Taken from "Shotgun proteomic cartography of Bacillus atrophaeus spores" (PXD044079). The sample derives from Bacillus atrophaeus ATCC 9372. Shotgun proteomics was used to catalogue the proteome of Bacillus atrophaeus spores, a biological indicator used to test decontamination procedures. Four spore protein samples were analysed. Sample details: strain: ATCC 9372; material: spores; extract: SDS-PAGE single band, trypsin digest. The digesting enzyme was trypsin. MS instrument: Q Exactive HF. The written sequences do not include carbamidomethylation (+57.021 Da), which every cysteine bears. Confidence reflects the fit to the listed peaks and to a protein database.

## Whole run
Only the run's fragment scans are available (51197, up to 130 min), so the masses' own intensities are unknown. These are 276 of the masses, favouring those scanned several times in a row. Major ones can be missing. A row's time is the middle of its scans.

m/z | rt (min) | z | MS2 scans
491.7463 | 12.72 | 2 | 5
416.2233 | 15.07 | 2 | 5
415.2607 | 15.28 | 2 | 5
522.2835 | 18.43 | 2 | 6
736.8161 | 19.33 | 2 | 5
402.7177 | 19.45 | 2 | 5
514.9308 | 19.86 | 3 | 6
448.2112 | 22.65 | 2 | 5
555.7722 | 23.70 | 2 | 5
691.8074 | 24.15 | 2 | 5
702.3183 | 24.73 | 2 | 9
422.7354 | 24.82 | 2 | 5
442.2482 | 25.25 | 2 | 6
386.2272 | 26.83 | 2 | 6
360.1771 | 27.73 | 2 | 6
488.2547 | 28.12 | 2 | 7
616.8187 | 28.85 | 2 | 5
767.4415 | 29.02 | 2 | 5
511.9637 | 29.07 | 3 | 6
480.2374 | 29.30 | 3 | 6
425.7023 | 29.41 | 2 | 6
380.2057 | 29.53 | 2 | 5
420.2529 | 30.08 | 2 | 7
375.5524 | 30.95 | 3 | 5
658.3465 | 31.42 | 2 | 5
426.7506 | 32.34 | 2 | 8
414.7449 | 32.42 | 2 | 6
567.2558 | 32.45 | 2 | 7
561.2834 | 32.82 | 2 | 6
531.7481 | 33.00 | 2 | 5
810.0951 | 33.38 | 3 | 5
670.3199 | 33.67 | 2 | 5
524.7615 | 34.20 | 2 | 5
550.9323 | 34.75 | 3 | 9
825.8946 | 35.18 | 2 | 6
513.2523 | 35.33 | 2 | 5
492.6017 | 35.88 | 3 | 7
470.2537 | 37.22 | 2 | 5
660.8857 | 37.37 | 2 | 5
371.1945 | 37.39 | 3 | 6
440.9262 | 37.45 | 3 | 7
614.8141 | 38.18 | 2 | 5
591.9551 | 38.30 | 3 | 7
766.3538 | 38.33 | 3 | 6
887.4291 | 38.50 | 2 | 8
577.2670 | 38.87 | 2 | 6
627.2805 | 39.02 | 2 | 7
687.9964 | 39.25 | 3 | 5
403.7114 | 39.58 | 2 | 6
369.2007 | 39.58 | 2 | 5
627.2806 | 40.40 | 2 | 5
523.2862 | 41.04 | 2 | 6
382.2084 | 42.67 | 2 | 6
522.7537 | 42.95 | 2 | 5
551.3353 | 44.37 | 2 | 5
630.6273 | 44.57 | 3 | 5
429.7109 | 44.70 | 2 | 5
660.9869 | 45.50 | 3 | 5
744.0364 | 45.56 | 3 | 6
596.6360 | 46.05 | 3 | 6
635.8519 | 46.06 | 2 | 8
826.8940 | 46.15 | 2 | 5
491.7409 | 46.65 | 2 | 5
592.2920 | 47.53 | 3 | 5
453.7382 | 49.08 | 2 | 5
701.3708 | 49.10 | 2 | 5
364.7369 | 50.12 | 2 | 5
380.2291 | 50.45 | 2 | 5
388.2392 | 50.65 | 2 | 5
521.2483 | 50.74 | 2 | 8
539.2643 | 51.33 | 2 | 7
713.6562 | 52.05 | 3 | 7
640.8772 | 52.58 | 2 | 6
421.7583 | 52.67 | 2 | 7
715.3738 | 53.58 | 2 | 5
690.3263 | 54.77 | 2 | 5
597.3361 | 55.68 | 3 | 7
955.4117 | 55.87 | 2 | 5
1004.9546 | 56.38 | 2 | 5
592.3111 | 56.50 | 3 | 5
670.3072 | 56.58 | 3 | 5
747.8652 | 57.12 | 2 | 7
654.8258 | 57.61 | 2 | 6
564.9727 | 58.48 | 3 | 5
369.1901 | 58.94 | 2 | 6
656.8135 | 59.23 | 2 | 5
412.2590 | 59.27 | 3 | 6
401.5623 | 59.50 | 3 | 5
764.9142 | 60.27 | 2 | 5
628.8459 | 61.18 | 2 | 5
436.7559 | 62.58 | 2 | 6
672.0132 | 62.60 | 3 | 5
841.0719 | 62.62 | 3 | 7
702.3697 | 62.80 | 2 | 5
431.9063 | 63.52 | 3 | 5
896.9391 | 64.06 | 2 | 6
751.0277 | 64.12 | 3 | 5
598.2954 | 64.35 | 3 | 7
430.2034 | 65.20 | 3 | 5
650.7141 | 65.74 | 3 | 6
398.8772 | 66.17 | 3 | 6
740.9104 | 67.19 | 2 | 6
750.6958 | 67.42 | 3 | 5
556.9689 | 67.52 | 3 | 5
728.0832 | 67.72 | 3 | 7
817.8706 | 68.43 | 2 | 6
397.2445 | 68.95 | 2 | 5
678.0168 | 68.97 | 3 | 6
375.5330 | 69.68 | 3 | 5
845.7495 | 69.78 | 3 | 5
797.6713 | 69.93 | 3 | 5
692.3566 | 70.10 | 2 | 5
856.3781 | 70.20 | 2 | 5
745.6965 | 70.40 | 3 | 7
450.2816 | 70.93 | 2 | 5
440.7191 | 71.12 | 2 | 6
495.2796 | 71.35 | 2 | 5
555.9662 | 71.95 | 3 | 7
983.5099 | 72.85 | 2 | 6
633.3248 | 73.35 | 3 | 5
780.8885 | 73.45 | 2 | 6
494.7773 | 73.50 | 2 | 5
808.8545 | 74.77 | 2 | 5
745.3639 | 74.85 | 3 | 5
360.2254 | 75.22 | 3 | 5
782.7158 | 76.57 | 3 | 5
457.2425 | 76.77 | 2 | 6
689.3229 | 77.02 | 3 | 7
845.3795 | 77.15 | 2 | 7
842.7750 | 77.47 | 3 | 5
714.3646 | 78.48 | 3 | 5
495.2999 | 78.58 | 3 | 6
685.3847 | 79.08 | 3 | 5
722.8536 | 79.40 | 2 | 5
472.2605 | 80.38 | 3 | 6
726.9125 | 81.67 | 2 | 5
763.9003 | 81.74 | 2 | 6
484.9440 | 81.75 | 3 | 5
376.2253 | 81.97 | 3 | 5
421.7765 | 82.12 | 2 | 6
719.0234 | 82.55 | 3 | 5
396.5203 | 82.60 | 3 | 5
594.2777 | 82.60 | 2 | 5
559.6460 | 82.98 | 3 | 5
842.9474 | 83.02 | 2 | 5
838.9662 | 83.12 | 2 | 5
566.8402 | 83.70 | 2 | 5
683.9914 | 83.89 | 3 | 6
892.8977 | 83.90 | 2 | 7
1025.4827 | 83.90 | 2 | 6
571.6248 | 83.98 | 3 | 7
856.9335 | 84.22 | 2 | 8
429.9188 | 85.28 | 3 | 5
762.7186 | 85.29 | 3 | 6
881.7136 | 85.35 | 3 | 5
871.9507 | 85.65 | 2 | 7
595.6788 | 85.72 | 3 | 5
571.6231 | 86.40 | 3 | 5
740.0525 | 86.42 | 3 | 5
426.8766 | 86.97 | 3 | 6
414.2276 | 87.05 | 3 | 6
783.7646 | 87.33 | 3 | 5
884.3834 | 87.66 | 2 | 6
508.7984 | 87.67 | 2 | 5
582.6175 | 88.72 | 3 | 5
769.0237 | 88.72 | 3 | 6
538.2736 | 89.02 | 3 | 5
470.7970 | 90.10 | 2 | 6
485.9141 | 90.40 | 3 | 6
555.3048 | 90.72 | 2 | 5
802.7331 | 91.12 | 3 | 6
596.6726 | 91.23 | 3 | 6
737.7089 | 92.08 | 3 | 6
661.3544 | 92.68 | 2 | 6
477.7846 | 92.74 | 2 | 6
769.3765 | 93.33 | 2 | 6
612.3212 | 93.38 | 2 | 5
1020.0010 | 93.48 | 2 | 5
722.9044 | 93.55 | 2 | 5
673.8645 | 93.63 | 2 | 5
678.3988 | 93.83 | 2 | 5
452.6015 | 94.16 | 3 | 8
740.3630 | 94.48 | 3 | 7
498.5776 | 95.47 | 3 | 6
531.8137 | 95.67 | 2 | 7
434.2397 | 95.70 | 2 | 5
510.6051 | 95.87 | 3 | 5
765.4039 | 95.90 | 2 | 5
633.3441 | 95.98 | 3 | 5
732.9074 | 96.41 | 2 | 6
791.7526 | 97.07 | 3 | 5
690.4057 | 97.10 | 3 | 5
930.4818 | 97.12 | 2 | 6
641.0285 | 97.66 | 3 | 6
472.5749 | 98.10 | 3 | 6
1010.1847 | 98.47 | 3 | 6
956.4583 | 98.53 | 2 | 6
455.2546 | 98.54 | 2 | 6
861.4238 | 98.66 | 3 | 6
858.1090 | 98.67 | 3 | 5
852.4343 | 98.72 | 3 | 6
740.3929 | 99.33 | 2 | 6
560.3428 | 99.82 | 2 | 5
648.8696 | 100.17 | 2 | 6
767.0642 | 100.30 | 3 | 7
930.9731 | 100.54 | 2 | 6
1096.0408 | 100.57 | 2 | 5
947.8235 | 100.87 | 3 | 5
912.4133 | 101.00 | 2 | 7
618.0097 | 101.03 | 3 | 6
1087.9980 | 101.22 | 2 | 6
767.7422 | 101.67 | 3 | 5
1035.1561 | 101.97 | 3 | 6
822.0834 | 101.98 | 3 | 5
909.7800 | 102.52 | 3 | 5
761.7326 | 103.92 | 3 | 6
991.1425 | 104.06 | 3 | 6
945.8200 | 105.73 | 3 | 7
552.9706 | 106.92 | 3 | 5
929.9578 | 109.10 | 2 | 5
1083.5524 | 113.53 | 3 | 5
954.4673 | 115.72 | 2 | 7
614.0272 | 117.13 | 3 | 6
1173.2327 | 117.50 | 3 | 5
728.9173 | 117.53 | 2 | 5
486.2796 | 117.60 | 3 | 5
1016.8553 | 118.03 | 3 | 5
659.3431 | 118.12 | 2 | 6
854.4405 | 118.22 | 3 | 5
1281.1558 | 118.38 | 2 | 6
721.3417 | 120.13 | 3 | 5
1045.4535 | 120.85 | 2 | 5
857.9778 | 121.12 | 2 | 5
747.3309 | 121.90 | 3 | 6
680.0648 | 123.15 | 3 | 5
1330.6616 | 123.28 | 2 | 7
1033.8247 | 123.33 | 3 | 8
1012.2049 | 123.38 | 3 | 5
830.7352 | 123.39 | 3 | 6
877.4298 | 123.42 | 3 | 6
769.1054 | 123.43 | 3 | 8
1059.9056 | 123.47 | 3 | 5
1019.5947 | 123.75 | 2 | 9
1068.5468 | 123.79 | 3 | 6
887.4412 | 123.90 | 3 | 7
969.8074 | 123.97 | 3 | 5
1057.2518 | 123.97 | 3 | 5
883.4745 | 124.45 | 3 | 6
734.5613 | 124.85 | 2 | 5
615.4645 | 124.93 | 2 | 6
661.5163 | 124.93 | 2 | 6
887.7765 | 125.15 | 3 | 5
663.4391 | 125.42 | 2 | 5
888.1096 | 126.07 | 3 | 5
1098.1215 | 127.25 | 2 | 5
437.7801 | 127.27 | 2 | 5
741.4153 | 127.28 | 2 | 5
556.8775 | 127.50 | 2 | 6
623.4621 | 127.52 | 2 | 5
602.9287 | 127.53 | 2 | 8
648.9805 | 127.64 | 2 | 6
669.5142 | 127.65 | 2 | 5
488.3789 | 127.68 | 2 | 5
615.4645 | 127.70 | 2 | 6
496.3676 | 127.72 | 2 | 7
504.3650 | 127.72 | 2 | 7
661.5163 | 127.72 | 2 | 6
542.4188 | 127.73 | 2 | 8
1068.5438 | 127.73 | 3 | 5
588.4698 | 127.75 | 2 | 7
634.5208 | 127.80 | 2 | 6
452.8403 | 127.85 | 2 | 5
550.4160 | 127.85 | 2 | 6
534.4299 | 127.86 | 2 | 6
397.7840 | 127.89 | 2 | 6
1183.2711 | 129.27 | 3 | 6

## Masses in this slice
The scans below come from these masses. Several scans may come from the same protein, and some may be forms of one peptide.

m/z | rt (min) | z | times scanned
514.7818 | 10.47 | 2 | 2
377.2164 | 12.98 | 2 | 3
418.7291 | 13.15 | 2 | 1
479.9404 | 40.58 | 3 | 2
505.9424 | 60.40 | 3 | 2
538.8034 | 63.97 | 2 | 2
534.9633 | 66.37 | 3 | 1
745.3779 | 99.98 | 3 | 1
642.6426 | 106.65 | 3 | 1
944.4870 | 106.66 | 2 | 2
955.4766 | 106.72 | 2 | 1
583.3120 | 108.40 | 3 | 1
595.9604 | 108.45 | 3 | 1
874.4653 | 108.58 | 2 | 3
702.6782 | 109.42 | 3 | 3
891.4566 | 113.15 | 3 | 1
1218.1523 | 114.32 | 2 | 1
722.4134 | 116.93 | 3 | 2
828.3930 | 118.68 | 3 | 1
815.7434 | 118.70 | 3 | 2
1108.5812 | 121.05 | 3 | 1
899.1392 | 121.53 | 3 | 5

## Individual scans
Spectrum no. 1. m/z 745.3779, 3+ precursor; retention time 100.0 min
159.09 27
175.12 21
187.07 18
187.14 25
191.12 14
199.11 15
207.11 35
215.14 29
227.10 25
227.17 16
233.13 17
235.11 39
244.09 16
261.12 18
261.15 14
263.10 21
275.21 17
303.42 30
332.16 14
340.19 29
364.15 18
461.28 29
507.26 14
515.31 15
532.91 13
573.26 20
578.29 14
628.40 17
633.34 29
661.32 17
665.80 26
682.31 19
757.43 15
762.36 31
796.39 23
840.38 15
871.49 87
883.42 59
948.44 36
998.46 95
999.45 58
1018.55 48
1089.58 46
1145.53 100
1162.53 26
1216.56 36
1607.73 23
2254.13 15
Candidates:
  KTALTIGADFAFDSYGDWKK	99%
Assigned peaks:
  275.21 y2
  461.28 y3
  633.34 y5
  796.39 y6
  883.42 y7
  998.46 y8
  1145.53 y9
  573.26 y9++
  1216.56 y10
  682.31 y11++
  515.31 b5
  628.40 b6
  871.49 b9
  1018.55 b10
  1089.58 b11
  187.07 int AD
  187.14 int LT-CO
  215.14 int LT
  235.11 int DF-CO
  244.09 int GAD
  263.10 int DF
  159.09 imm(W)

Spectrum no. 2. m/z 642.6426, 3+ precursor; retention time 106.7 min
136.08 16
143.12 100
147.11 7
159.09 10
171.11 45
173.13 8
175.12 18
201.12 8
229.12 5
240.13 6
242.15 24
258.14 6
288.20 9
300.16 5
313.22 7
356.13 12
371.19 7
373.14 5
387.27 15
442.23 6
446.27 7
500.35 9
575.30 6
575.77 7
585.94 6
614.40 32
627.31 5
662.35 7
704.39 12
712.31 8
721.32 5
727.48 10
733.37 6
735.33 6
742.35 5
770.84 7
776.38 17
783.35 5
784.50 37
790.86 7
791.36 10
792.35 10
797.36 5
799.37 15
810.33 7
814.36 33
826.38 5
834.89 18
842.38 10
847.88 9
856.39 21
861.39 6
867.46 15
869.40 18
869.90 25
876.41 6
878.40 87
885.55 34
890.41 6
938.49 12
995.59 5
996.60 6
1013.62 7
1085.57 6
Candidates:
  GLSANTEVIINPTMNWK with a calcium ion in place of two protons (+37.947 Da); the site is not settled	90%
Assigned peaks:
  147.11 y1
  776.38 y6
  890.41 y7
  742.35 y12++
  799.37 y13++
  834.89 y14++
  878.40 y15++
  585.94 y15+++
  171.11 b2
  258.14 b3
  810.33 b8
  790.86 y13-NH3++
  826.38 y14-NH3++
  869.40 y15-H2O++
  869.90 y15-NH3++
  240.13 b3-H2O
  143.12 a2
  173.13 int LS-CO
  201.12 int LS
  159.09 imm(W)
  791.36 y13-NH3++ isotope

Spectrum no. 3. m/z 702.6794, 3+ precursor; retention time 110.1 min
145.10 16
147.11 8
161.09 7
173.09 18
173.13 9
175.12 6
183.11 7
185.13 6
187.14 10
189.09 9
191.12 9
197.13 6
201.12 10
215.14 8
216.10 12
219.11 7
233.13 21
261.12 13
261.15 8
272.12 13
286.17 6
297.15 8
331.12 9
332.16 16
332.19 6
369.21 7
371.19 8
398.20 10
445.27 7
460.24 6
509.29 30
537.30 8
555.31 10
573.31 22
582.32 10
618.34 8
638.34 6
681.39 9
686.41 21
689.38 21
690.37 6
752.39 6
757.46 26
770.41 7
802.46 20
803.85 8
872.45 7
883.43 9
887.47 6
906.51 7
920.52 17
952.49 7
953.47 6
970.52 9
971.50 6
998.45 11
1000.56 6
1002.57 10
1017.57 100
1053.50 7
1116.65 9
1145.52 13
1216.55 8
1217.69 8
Compared with scan 1, this peptide measures about 128.10 Da lighter. Recurring here: scan 1's y7, y8, y9 and y10. Shifted by that mass: that scan's y2 to 147.11 (y1 here).
Candidates:
  TALTIGADFAFDSYGDWKK	90%
Assigned peaks:
  147.11 y1
  883.43 y7
  998.45 y8
  1145.52 y9
  1216.55 y10
  803.85 y14++
  173.09 b2
  286.17 b3
  369.21 b4-H2O
  872.45 b9-H2O
  145.10 a2
Another precursor seems to contribute: TSTVALTNVTVPYALQIANK (3+), giving b2 189.09, y2 261.15, y3 332.19, y4 445.27, b5 460.24, y7 757.46, b9 887.47, y8 920.52, y9 1017.57, y11 1217.69

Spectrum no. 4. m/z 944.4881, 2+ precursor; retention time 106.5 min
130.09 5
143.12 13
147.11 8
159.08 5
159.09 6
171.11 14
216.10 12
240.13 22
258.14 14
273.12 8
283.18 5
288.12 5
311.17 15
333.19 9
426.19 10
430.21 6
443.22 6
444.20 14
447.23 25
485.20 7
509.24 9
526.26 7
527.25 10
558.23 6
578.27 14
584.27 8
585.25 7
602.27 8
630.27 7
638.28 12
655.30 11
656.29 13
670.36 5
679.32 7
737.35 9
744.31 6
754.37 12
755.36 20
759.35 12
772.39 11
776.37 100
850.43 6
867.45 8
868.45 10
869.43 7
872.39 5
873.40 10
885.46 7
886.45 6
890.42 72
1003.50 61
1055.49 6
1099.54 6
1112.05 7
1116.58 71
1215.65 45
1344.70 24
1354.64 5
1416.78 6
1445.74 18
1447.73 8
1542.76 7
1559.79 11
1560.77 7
Relative to scan 2, this peptide measures about 37.94 Da lighter. Recurring here: scan 2's b2, b3, y1, y6 and y7. Shifted by that mass: scan 2's b8 to 772.39.
Candidates:
  GLSANTEVIINPTMNWK	99%
Assigned peaks:
  147.11 y1
  333.19 y2
  447.23 y3
  578.27 y4
  679.32 y5
  776.37 y6
  890.42 y7
  1003.50 y8
  1116.58 y9
  1215.65 y10
  1344.70 y11
  1445.74 y12
  1559.79 y13
  171.11 b2
  258.14 b3
  443.22 b5
  772.39 b8
  885.46 b9
  130.09 y1-NH3
  430.21 y3-NH3
  759.35 y6-NH3
  873.40 y7-NH3
  1542.76 y13-NH3
  240.13 b3-H2O
  311.17 b4-H2O
  426.19 b5-NH3
  526.26 b6-H2O
  527.25 b6-NH3
  655.30 b7-H2O
  656.29 b7-NH3
  754.37 b8-H2O
  755.36 b8-NH3
  867.45 b9-H2O
  143.12 a2
  159.08 int SA
  216.10 int NT
  273.12 int SAN
  630.27 int PTMNW
  159.09 imm(W)

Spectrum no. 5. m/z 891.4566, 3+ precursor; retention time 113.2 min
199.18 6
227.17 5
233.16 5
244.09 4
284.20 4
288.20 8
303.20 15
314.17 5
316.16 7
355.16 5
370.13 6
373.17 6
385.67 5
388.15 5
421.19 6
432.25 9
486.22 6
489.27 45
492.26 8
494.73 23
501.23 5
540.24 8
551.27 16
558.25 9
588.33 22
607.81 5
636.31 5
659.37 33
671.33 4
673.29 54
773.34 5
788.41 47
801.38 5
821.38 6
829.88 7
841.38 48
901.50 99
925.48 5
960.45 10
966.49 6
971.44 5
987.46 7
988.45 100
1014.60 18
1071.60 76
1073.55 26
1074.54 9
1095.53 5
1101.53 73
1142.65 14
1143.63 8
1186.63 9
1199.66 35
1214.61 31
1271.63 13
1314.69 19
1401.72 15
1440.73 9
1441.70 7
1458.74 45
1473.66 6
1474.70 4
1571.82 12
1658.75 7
Candidates:
  ARSENDPAFILGSDGAGIIEAVGEGVK	99%
Assigned peaks:
  303.20 y3
  432.25 y4
  489.27 y5
  588.33 y6
  659.37 y7
  788.41 y8
  901.50 y9
  1071.60 y11
  1142.65 y12
  1199.66 y13
  1314.69 y14
  1401.72 y15
  1458.74 y16
  1571.82 y17
  673.29 b6
  385.67 b7++
  841.38 b8
  421.19 b8++
  988.45 b9
  494.73 b9++
  1101.53 b10
  551.27 b10++
  1214.61 b11
  607.81 b11++
  1271.63 b12
  801.38 b16++
  829.88 b17++
  1440.73 y16-H2O
  486.22 b9-NH3++
  821.38 b17-NH3++
  960.45 a9
  1186.63 a11
  199.18 int IL-CO
  227.17 int IL
  244.09 int EN
  284.20 int ILG
  314.17 int IEA
  316.16 int PAF
  373.17 int LGSD

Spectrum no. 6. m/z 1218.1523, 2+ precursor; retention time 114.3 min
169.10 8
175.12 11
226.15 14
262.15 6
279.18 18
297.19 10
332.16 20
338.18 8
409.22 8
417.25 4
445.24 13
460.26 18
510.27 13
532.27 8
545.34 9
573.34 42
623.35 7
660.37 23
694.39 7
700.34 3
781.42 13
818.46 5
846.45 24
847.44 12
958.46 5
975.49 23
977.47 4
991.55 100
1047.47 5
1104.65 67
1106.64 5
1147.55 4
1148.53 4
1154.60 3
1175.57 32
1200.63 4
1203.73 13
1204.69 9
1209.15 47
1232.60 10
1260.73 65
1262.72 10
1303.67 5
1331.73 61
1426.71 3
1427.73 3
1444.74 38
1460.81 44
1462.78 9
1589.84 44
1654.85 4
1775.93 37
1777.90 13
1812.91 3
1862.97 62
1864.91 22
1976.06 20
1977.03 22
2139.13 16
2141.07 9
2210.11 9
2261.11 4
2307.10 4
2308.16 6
Candidates:
  KPAYLSWEEAGVLPLSALTAYR	99%
Assigned peaks:
  175.12 y1
  338.18 y2
  409.22 y3
  510.27 y4
  623.35 y5
  694.39 y6
  781.42 y7
  991.55 y9
  1104.65 y10
  1260.73 y12
  1460.81 y14
  1589.84 y15
  1775.93 y16
  1862.97 y17
  1976.06 y18
  2139.13 y19
  226.15 b2
  297.19 b3
  460.26 b4
  573.34 b5
  660.37 b6
  846.45 b7
  975.49 b8
  1175.57 b10
  1232.60 b11
  1444.74 b13
  279.18 b3-H2O
  958.46 b8-NH3
  1427.73 b13-NH3
  545.34 a5
  818.46 a7
  1209.15 precursor-H2O++
  169.10 int PA
  332.16 int PAY
  445.24 int PAYL

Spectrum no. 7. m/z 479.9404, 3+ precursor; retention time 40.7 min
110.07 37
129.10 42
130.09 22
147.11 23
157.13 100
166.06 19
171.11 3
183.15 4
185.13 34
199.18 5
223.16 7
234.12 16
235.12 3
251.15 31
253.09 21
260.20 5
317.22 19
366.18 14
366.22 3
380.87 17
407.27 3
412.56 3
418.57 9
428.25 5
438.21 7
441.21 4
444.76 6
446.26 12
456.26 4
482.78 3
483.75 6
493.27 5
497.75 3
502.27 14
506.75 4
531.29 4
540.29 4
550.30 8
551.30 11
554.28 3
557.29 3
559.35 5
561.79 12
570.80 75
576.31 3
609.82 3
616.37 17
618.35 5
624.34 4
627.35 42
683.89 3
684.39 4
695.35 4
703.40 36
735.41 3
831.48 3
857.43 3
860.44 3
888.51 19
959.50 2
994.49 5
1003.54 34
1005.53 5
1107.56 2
Candidates:
  AIIHDGKSGIEGLK	99%
Assigned peaks:
  147.11 y1
  260.20 y2
  317.22 y3
  446.26 y4
  559.35 y5
  616.37 y6
  703.40 y7
  888.51 y9
  444.76 y9++
  1003.54 y10
  502.27 y10++
  570.80 y11++
  380.87 y11+++
  627.35 y12++
  418.57 y12+++
  683.89 y13++
  456.26 y13+++
  185.13 b2
  550.30 b5
  735.41 b7
  129.10 y1-H2O
  130.09 y1-NH3
  428.25 y4-H2O
  493.27 y10-H2O++
  618.35 y12-H2O++
  157.13 a2
  171.11 int GI
  223.16 int IH-CO
  251.15 int IH
  253.09 int HD
  366.18 int IHD
  438.21 int HDGK
  110.07 imm(H)
  684.39 y13++ isotope

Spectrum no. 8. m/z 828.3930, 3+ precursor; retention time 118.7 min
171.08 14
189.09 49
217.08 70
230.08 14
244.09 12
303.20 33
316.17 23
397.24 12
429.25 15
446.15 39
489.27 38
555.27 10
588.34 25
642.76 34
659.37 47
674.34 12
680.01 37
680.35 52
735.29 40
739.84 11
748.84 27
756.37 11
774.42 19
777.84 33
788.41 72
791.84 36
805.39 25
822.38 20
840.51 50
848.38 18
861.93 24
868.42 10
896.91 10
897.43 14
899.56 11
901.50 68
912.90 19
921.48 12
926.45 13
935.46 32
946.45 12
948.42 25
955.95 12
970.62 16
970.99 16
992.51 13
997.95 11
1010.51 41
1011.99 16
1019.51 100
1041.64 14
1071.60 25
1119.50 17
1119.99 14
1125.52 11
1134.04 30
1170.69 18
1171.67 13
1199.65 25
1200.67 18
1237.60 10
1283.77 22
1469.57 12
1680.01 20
Relative to scan 5, this peptide measures about 189.19 Da lighter. Shared peaks include scan 5's y3, y5, y6, y7, y8, y9, y11 and y13.
Candidates:
  SENDPAFILGSDGAGIIEAVGEGVK plus a calcium ion in place of two protons (+37.947 Da), site not determined	90%
Assigned peaks:
  303.20 y3
  489.27 y5
  588.34 y6
  659.37 y7
  788.41 y8
  901.50 y9
  1071.60 y11
  1199.65 y13
  748.84 y16++
  805.39 y17++
  861.93 y18++
  935.46 y19++
  970.99 y20++
  1019.51 y21++
  1134.04 y23++
  756.37 y23+++
  217.08 b2
  446.15 b4
  1469.57 b15
  739.84 y16-H2O++
  1010.51 y21-H2O++
  1125.52 y23-NH3++
  189.09 a2
  822.38 precursor-H2O+++
  230.08 int ND
  244.09 int EN
  316.17 int PAF

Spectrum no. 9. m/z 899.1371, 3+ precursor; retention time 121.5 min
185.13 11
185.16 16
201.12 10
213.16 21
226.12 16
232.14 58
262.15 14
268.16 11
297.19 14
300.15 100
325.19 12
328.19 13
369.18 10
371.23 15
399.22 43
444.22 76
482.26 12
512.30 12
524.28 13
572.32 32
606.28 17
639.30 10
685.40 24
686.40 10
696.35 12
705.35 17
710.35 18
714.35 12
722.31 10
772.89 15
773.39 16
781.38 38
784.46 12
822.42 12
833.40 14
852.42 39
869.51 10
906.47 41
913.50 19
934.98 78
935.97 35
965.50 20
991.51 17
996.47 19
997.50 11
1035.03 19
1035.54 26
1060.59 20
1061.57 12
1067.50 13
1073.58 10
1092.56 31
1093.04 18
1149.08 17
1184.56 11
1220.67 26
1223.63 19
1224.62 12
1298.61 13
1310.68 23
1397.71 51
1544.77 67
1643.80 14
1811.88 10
Candidates:
  ADIVLDSIGPAVFSSYFEVLKPN[Deamidated]GR	98%
Assigned peaks:
  232.14 y2
  444.22 y4
  572.32 y5
  685.40 y6
  784.46 y7
  913.50 y8
  1060.59 y9
  1223.63 y10
  1310.68 y11
  1397.71 y12
  1544.77 y13
  772.89 y13++
  822.42 y14++
  906.47 y16++
  934.98 y17++
  991.51 y18++
  1035.03 y19++
  1092.56 y20++
  1149.08 y21++
  300.15 b3
  399.22 b4
  512.30 b5
  696.35 b7-H2O
  371.23 a4
  185.16 int IV-CO
  201.12 int SI
  213.16 int IV
  226.12 int GPA
  268.16 int IGP
  325.19 int GPAV
  328.19 int DIV
  773.39 y13++ isotope

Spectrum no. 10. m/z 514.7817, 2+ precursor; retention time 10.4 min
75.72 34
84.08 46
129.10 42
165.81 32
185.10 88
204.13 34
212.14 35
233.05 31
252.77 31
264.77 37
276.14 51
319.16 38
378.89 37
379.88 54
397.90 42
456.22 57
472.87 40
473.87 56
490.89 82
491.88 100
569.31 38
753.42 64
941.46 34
Candidates:
  M[Oxidation]KAIIHDGK	99%
Assigned peaks:
  204.13 y2
  319.16 y3
  456.22 y4
  569.31 y5
  753.42 y7
  276.14 b2
  129.10 y1-H2O
  212.14 b2-CH4SO
  84.08 imm(K-NH3)

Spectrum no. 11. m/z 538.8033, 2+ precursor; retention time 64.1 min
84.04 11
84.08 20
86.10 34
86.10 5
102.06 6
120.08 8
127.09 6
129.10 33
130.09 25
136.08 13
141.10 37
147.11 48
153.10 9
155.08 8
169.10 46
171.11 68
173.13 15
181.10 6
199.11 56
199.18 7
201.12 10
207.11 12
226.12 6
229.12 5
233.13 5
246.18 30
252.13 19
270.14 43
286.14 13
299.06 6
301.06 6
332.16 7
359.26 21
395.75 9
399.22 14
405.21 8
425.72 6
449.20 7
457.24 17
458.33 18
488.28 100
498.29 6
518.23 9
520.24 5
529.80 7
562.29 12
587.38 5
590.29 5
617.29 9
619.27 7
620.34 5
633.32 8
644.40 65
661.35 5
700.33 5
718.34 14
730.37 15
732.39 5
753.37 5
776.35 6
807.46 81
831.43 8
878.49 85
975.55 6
Candidates:
  TPAYGEVLVK	99%
Assigned peaks:
  147.11 y1
  246.18 y2
  359.26 y3
  458.33 y4
  587.38 y5
  644.40 y6
  807.46 y7
  878.49 y8
  975.55 y9
  488.28 y9++
  199.11 b2
  270.14 b3
  619.27 b6
  718.34 b7
  831.43 b8
  129.10 y1-H2O
  130.09 y1-NH3
  181.10 b2-H2O
  252.13 b3-H2O
  700.33 b7-H2O
  171.11 a2
  529.80 precursor-H2O++
  141.10 int PA-CO
  169.10 int PA
  201.12 int EV-CO
  229.12 int EV
  286.14 int GEV
  332.16 int PAY
  399.22 int GEVL
  449.20 int YGEV
  617.29 int PAYGEV
  84.04 imm(E-H2O)
  84.08 imm(K-NH3)
  86.10 imm(L/I)
  102.06 imm(E)
  136.08 imm(Y)

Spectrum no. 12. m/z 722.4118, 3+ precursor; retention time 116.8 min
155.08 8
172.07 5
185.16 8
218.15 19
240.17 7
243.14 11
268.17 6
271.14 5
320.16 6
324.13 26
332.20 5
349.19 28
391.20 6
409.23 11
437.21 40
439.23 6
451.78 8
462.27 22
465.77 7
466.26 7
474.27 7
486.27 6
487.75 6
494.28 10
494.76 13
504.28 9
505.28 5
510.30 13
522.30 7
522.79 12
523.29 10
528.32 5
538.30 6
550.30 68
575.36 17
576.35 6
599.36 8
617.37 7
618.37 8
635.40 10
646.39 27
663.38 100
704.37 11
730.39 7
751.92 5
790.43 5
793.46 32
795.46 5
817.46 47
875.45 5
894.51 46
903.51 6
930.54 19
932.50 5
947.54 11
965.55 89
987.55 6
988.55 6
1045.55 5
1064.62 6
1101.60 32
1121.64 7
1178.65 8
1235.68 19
Candidates:
  GEHIIIPGIGGGVATFALLMAK	99%
Assigned peaks:
  218.15 y2
  349.19 y3
  462.27 y4
  575.36 y5
  646.39 y6
  793.46 y7
  894.51 y8
  965.55 y9
  1064.62 y10
  1121.64 y11
  1178.65 y12
  1235.68 y13
  751.92 y16++
  324.13 b3
  437.21 b4
  550.30 b5
  663.38 b6
  332.20 b6++
  817.46 b8
  930.54 b9
  465.77 b9++
  494.28 b10++
  522.79 b11++
  1101.60 b12
  947.54 y9-H2O
  474.27 y9-H2O++
  522.30 a5
  155.08 int PG
  172.07 int GGG
  268.17 int IPG
  271.14 int GGGV
  320.16 int ATF
  391.20 int ATFA
  439.23 int PGIGGG

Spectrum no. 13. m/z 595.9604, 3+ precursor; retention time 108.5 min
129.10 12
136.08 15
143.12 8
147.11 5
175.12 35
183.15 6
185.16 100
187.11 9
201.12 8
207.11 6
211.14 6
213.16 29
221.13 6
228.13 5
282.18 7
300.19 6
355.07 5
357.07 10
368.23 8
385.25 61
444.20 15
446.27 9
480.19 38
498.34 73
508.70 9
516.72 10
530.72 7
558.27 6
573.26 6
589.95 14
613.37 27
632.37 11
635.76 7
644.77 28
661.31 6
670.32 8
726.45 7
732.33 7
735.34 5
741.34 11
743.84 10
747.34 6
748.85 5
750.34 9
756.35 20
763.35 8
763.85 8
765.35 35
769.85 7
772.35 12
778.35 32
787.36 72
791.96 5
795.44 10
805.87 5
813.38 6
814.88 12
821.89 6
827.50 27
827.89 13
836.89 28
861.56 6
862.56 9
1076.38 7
Candidates:
  IVSFGASSGDTIDIPLR, carrying a calcium ion in place of two protons (+37.947 Da) at an undetermined site	90%
Assigned peaks:
  175.12 y1
  385.25 y3
  498.34 y4
  613.37 y5
  726.45 y6
  827.50 y7
  670.32 y13++
  743.84 y14++
  787.36 y15++
  836.89 y16++
  558.27 y16+++
  213.16 b2
  300.19 b3
  368.23 y3-NH3
  661.31 y13-H2O++
  735.34 y14-NH3++
  778.35 y15-H2O++
  827.89 y16-H2O++
  282.18 b3-H2O
  185.16 a2
  589.95 precursor-H2O+++
  183.15 int IP-CO
  187.11 int VS
  211.14 int IP

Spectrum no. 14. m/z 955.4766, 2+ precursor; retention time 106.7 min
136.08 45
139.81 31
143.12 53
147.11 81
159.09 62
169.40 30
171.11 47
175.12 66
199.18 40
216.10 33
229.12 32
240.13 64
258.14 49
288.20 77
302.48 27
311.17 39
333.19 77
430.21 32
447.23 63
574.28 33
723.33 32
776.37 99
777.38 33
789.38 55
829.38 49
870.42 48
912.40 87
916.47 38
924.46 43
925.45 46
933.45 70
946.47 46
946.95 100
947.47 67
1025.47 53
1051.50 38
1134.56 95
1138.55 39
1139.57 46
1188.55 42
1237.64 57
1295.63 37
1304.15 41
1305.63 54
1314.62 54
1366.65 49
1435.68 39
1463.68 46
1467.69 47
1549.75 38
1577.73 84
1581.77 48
Candidates: unidentified

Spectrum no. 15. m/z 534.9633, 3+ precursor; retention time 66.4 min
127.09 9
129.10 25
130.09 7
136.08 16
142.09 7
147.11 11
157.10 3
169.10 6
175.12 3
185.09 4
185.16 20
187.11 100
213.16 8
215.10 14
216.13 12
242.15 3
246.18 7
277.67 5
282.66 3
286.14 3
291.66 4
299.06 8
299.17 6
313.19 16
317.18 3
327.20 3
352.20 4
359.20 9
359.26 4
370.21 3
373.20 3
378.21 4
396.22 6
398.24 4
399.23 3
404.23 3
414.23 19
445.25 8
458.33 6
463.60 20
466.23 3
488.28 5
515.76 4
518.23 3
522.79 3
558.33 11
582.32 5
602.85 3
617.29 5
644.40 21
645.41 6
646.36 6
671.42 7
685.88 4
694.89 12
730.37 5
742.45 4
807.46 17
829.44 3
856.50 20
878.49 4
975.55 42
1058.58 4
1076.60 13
Against scan 11, the neutral mass is about 526.28 Da heavier. Recurring here: that scan's y1, y2, y3, y4, y6, y7, y9 and y9++.
Candidates:
  DVPSKTPAYGEVLVK	99%
Assigned peaks:
  147.11 y1
  246.18 y2
  359.26 y3
  458.33 y4
  644.40 y6
  807.46 y7
  404.23 y7++
  975.55 y9
  488.28 y9++
  1076.60 y10
  602.85 y11++
  646.36 y12++
  694.89 y13++
  463.60 y13+++
  215.10 b2
  129.10 y1-H2O
  130.09 y1-NH3
  1058.58 y10-H2O
  685.88 y13-H2O++
  187.11 a2
  157.10 int PS-CO
  169.10 int PA
  185.09 int PS
  216.13 int SK
  286.14 int GEV
  299.17 int SKT-H2O
  313.19 int PSK
  317.18 int SKT
  414.23 int PSKT
  518.23 int PAYGE
  582.32 int PSKTPA
  617.29 int PAYGEV
  136.08 imm(Y)
Another precursor seems to contribute: VINALIAAQR (2+), giving y1 175.12, b2 213.16, b3 327.20, b4 398.24, y4 445.25, y5 558.33, y6 671.42, y7 742.45, y8 856.50

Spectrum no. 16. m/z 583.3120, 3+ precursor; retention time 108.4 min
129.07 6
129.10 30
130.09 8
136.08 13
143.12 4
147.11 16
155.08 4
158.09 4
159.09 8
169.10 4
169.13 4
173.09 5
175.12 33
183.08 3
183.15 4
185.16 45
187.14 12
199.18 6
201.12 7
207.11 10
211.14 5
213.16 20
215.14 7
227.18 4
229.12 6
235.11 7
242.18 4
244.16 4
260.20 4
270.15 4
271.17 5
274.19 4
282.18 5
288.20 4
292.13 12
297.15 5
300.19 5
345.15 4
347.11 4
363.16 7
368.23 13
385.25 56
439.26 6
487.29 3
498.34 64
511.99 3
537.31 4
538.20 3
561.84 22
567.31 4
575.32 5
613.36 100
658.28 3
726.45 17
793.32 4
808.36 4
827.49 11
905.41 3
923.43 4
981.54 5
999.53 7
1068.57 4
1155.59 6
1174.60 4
Relative to scan 13, this peptide measures about 37.95 Da lighter. Recurring here: scan 13's b2, b3, y1, y3, y4, y5, y6 and y7.
Candidates:
  IVSFGASSGDTIDIPLR	99%
Assigned peaks:
  175.12 y1
  288.20 y2
  385.25 y3
  498.34 y4
  613.36 y5
  726.45 y6
  827.49 y7
  999.53 y9
  213.16 b2
  300.19 b3
  575.32 b6
  158.09 y1-NH3
  271.17 y2-NH3
  368.23 y3-NH3
  981.54 y9-H2O
  1068.57 y10-H2O
  1155.59 y11-H2O
  282.18 b3-H2O
  185.16 a2
  129.07 int GA
  183.15 int IP-CO
  187.14 int TI-CO
  201.12 int ID-CO
  207.11 int SF-CO
  211.14 int IP
  215.14 int TI
  229.12 int ID
  235.11 int SF
  292.13 int SFG
  363.16 int SFGA

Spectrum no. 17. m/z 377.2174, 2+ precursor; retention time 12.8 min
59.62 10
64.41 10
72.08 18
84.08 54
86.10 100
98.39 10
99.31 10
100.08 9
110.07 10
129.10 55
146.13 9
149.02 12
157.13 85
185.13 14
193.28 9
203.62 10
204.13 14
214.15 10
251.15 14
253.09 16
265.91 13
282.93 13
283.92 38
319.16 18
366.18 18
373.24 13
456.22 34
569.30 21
Relative to scan 7, this peptide measures about 684.38 Da lighter. The peaks in common include that scan's b2. Moved by the same mass: scan 7's y9 to 204.13 (y2 here), y10 to 319.16 (y3 here).
Candidates:
  AIIHDGK	99%
Assigned peaks:
  204.13 y2
  319.16 y3
  456.22 y4
  569.30 y5
  185.13 b2
  129.10 y1-H2O
  157.13 a2
  251.15 int IH
  253.09 int HD
  366.18 int IHD
  84.08 imm(K-NH3)
  86.10 imm(L/I)
  110.07 imm(H)

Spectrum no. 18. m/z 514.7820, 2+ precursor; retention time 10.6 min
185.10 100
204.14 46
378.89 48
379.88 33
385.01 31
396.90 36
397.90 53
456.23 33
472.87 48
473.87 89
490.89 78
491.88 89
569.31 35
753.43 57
Same precursor as scan 10 and at about the same time. Recurring here: that scan's y2, y4, y5 and y7.
Candidates:
  M[Oxidation]KAIIHDGK	99%
Assigned peaks:
  204.14 y2
  456.23 y4
  569.31 y5
  753.43 y7

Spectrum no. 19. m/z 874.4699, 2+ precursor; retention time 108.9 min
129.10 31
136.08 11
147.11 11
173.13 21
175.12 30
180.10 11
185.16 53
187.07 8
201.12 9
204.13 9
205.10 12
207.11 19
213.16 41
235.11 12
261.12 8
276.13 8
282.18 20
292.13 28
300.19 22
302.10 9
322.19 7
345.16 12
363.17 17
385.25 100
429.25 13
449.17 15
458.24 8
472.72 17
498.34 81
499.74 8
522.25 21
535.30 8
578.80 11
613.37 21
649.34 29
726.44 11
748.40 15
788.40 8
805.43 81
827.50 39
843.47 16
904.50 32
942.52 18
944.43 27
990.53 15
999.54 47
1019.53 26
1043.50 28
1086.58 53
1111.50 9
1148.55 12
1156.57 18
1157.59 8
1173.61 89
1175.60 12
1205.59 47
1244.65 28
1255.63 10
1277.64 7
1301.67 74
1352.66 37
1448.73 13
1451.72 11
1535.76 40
The same neutral mass as scan 16, at another charge. Recurring here: scan 16's b3, y1, y3, y4, y5, y6, y7 and y9.
Candidates:
  IVSFGASSGDTIDIPLR	90%
Assigned peaks:
  175.12 y1
  385.25 y3
  498.34 y4
  613.37 y5
  726.44 y6
  827.50 y7
  942.52 y8
  999.54 y9
  1086.58 y10
  1173.61 y11
  1244.65 y12
  1301.67 y13
  1448.73 y14
  1535.76 y15
  213.16 b2
  300.19 b3
  1156.57 y11-NH3
  578.80 y11-NH3++
  282.18 b3-H2O
  429.25 b4-H2O
  788.40 b9-H2O
  185.16 a2
  205.10 int FG
  207.11 int SF-CO
  235.11 int SF
  276.13 int FGA
  292.13 int SFG
  363.17 int SFGA

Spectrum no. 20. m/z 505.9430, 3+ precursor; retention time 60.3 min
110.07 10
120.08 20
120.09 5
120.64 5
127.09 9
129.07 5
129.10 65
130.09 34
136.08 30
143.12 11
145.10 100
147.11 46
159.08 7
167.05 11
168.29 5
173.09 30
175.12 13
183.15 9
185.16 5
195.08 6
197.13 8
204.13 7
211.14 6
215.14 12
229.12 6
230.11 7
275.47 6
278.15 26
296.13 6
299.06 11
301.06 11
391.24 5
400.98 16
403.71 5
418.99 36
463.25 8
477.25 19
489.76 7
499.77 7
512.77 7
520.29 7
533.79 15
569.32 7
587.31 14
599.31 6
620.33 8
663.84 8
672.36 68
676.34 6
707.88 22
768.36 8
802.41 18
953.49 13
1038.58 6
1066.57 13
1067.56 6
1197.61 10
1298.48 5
Candidates:
  TAGLNHRDLFLMK	99%
Assigned peaks:
  147.11 y1
  278.15 y2
  391.24 y3
  587.31 y9++
  672.36 y11++
  707.88 y12++
  173.09 b2
  230.11 b3
  489.76 b9++
  129.10 y1-H2O
  130.09 y1-NH3
  520.29 y4-H2O
  663.84 y11-NH3++
  676.34 b12-H2O++
  145.10 a2
  129.07 int AG
  229.12 int DL
  110.07 imm(H)
  120.08 imm(F)

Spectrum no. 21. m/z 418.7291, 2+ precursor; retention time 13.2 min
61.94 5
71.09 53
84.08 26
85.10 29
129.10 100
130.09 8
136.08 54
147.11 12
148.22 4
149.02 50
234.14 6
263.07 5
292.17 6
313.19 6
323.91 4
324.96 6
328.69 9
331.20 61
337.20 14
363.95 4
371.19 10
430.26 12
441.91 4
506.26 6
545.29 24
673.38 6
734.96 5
Candidates:
  YKDVPSK	99%
Assigned peaks:
  147.11 y1
  234.14 y2
  331.20 y3
  430.26 y4
  545.29 y5
  673.38 y6
  337.20 y6++
  292.17 b2
  506.26 b4
  129.10 y1-H2O
  130.09 y1-NH3
  313.19 y3-H2O
  328.69 y6-NH3++
  84.08 imm(K-NH3)
  136.08 imm(Y)

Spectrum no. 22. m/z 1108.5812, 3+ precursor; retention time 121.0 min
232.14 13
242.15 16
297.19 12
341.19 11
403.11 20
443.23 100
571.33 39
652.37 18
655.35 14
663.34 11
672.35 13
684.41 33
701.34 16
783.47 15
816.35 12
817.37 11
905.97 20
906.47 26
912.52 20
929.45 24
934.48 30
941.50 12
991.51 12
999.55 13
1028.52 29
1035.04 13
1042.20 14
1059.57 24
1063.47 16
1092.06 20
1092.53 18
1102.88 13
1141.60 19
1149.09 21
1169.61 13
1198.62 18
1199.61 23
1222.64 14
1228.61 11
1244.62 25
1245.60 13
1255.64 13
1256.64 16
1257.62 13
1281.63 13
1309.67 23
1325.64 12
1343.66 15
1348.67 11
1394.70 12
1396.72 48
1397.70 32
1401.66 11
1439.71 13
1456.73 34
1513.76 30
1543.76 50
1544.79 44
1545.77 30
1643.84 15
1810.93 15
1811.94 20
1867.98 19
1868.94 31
Candidates:
  SLN[Deamidated]GEKADIVLDSIGPAVFSSYFEVLKPNGR	90%
Assigned peaks:
  232.14 y2
  443.23 y4
  571.33 y5
  684.41 y6
  783.47 y7
  912.52 y8
  1059.57 y9
  1222.64 y10
  1309.67 y11
  655.35 y11++
  1396.72 y12
  1543.76 y13
  1810.93 y16
  905.97 y16++
  1867.98 y17
  934.48 y17++
  1092.06 y20++
  701.34 b7
  816.35 b8
  929.45 b9
  1028.52 b10
  1141.60 b11
  1256.64 b12
  1343.66 b13
  672.35 b13++
  1456.73 b14
  1513.76 b15
  1325.64 b13-H2O
  663.34 b13-H2O++
  1439.71 b14-NH3
  1102.88 precursor-NH3+++
  906.47 y16++ isotope
  1811.94 y16 isotope

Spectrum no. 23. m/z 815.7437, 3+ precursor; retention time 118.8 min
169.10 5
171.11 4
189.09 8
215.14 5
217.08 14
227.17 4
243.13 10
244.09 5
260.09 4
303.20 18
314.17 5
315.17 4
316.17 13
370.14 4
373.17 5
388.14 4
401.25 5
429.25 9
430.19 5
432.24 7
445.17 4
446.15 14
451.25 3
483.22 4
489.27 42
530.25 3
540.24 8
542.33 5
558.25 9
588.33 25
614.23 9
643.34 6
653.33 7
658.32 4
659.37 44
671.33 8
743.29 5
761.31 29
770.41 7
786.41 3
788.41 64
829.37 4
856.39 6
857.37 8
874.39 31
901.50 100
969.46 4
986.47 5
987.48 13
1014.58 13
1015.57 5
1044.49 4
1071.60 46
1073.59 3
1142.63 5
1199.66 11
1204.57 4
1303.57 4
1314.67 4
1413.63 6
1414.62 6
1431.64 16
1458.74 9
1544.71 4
Against scan 8, this peptide measures about 37.95 Da lighter. Recurring here: that scan's y3, y5, y6, y7, y8, y9, y11 and y13. Moved by the same mass: that scan's b15 to 1431.64.
Candidates:
  SENDPAFILGSDGAGIIEAVGEGVK	99%
Assigned peaks:
  303.20 y3
  432.24 y4
  489.27 y5
  588.33 y6
  659.37 y7
  788.41 y8
  901.50 y9
  451.25 y9++
  1014.58 y10
  1071.60 y11
  1142.63 y12
  1199.66 y13
  1458.74 y16
  217.08 b2
  446.15 b4
  761.31 b7
  874.39 b8
  987.48 b9
  1044.49 b10
  1303.57 b13
  1431.64 b15
  1544.71 b16
  770.41 y8-H2O
  743.29 b7-H2O
  856.39 b8-H2O
  857.37 b8-NH3
  969.46 b9-H2O
  1413.63 b15-H2O
  1414.62 b15-NH3
  189.09 a2
  169.10 int PA
  171.11 int LG
  215.14 int IE-CO
  227.17 int IL
  243.13 int IE
  244.09 int EN
  260.09 int GSD
  314.17 int IEA
  316.17 int PAF
  373.17 int LGSD
  429.25 int PAFI
  542.33 int PAFIL

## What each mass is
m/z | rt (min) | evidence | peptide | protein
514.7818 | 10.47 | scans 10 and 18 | M[Oxidation]KAIIHDGK | Oxidoreductase (A0ABN3Z8R7)
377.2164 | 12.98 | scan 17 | AIIHDGK | Oxidoreductase (A0ABN3Z8R7)
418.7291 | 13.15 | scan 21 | YKDVPSK | Oxidoreductase (A0ABN3Z8R7)
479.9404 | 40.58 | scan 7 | AIIHDGKSGIEGLK | Oxidoreductase (A0ABN3Z8R7)
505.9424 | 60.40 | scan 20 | TAGLNHRDLFLMK | Oxidoreductase (A0ABN3Z8R7)
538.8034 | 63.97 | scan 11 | TPAYGEVLVK | Oxidoreductase (A0ABN3Z8R7)
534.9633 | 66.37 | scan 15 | DVPSKTPAYGEVLVK | Oxidoreductase (A0ABN3Z8R7)
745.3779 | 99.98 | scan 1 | KTALTIGADFAFDSYGDWKK | Oxidoreductase (A0ABN3Z8R7)
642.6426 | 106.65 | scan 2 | GLSANTEVIINPTMNWK, carrying a calcium ion in place of two protons (+37.947 Da) at an undetermined site | Oxidoreductase (A0ABN3Z8R7)
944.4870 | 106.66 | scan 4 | GLSANTEVIINPTMNWK | Oxidoreductase (A0ABN3Z8R7)
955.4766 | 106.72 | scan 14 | unknown | -
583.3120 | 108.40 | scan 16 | IVSFGASSGDTIDIPLR | Oxidoreductase (A0ABN3Z8R7)
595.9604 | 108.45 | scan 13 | IVSFGASSGDTIDIPLR, carrying a calcium ion in place of two protons (+37.947 Da) at an undetermined site | Oxidoreductase (A0ABN3Z8R7)
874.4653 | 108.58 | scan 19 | IVSFGASSGDTIDIPLR | Oxidoreductase (A0ABN3Z8R7)
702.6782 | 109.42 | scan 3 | TALTIGADFAFDSYGDWKK | Oxidoreductase (A0ABN3Z8R7)
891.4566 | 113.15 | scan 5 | ARSENDPAFILGSDGAGIIEAVGEGVK | Oxidoreductase (A0ABN3Z8R7)
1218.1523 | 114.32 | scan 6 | KPAYLSWEEAGVLPLSALTAYR | Oxidoreductase (A0ABN3Z8R7)
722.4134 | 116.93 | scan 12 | GEHIIIPGIGGGVATFALLMAK | Oxidoreductase (A0ABN3Z8R7)
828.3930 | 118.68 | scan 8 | SENDPAFILGSDGAGIIEAVGEGVK, carrying a calcium ion in place of two protons (+37.947 Da) at an undetermined site | Oxidoreductase (A0ABN3Z8R7)
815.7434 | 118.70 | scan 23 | SENDPAFILGSDGAGIIEAVGEGVK | Oxidoreductase (A0ABN3Z8R7)
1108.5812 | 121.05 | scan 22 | SLN[Deamidated]GEKADIVLDSIGPAVFSSYFEVLKPNGR | Oxidoreductase (A0ABN3Z8R7)
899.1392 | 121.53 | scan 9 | ADIVLDSIGPAVFSSYFEVLKPN[Deamidated]GR | Oxidoreductase (A0ABN3Z8R7)

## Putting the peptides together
- Scans 1, 2, 3, 4, 5, 6, 7, 8, 9, 10, 11, 12, 13, 15, 16, 17, 18, 19, 20, 21, 22 and 23: 17 peptides of Oxidoreductase (BATR1942_07305, A0ABN3Z8R7). These scans cover residues 1-33, 36-92, 126-147, 158-179 and 196-263 of its 329 residues.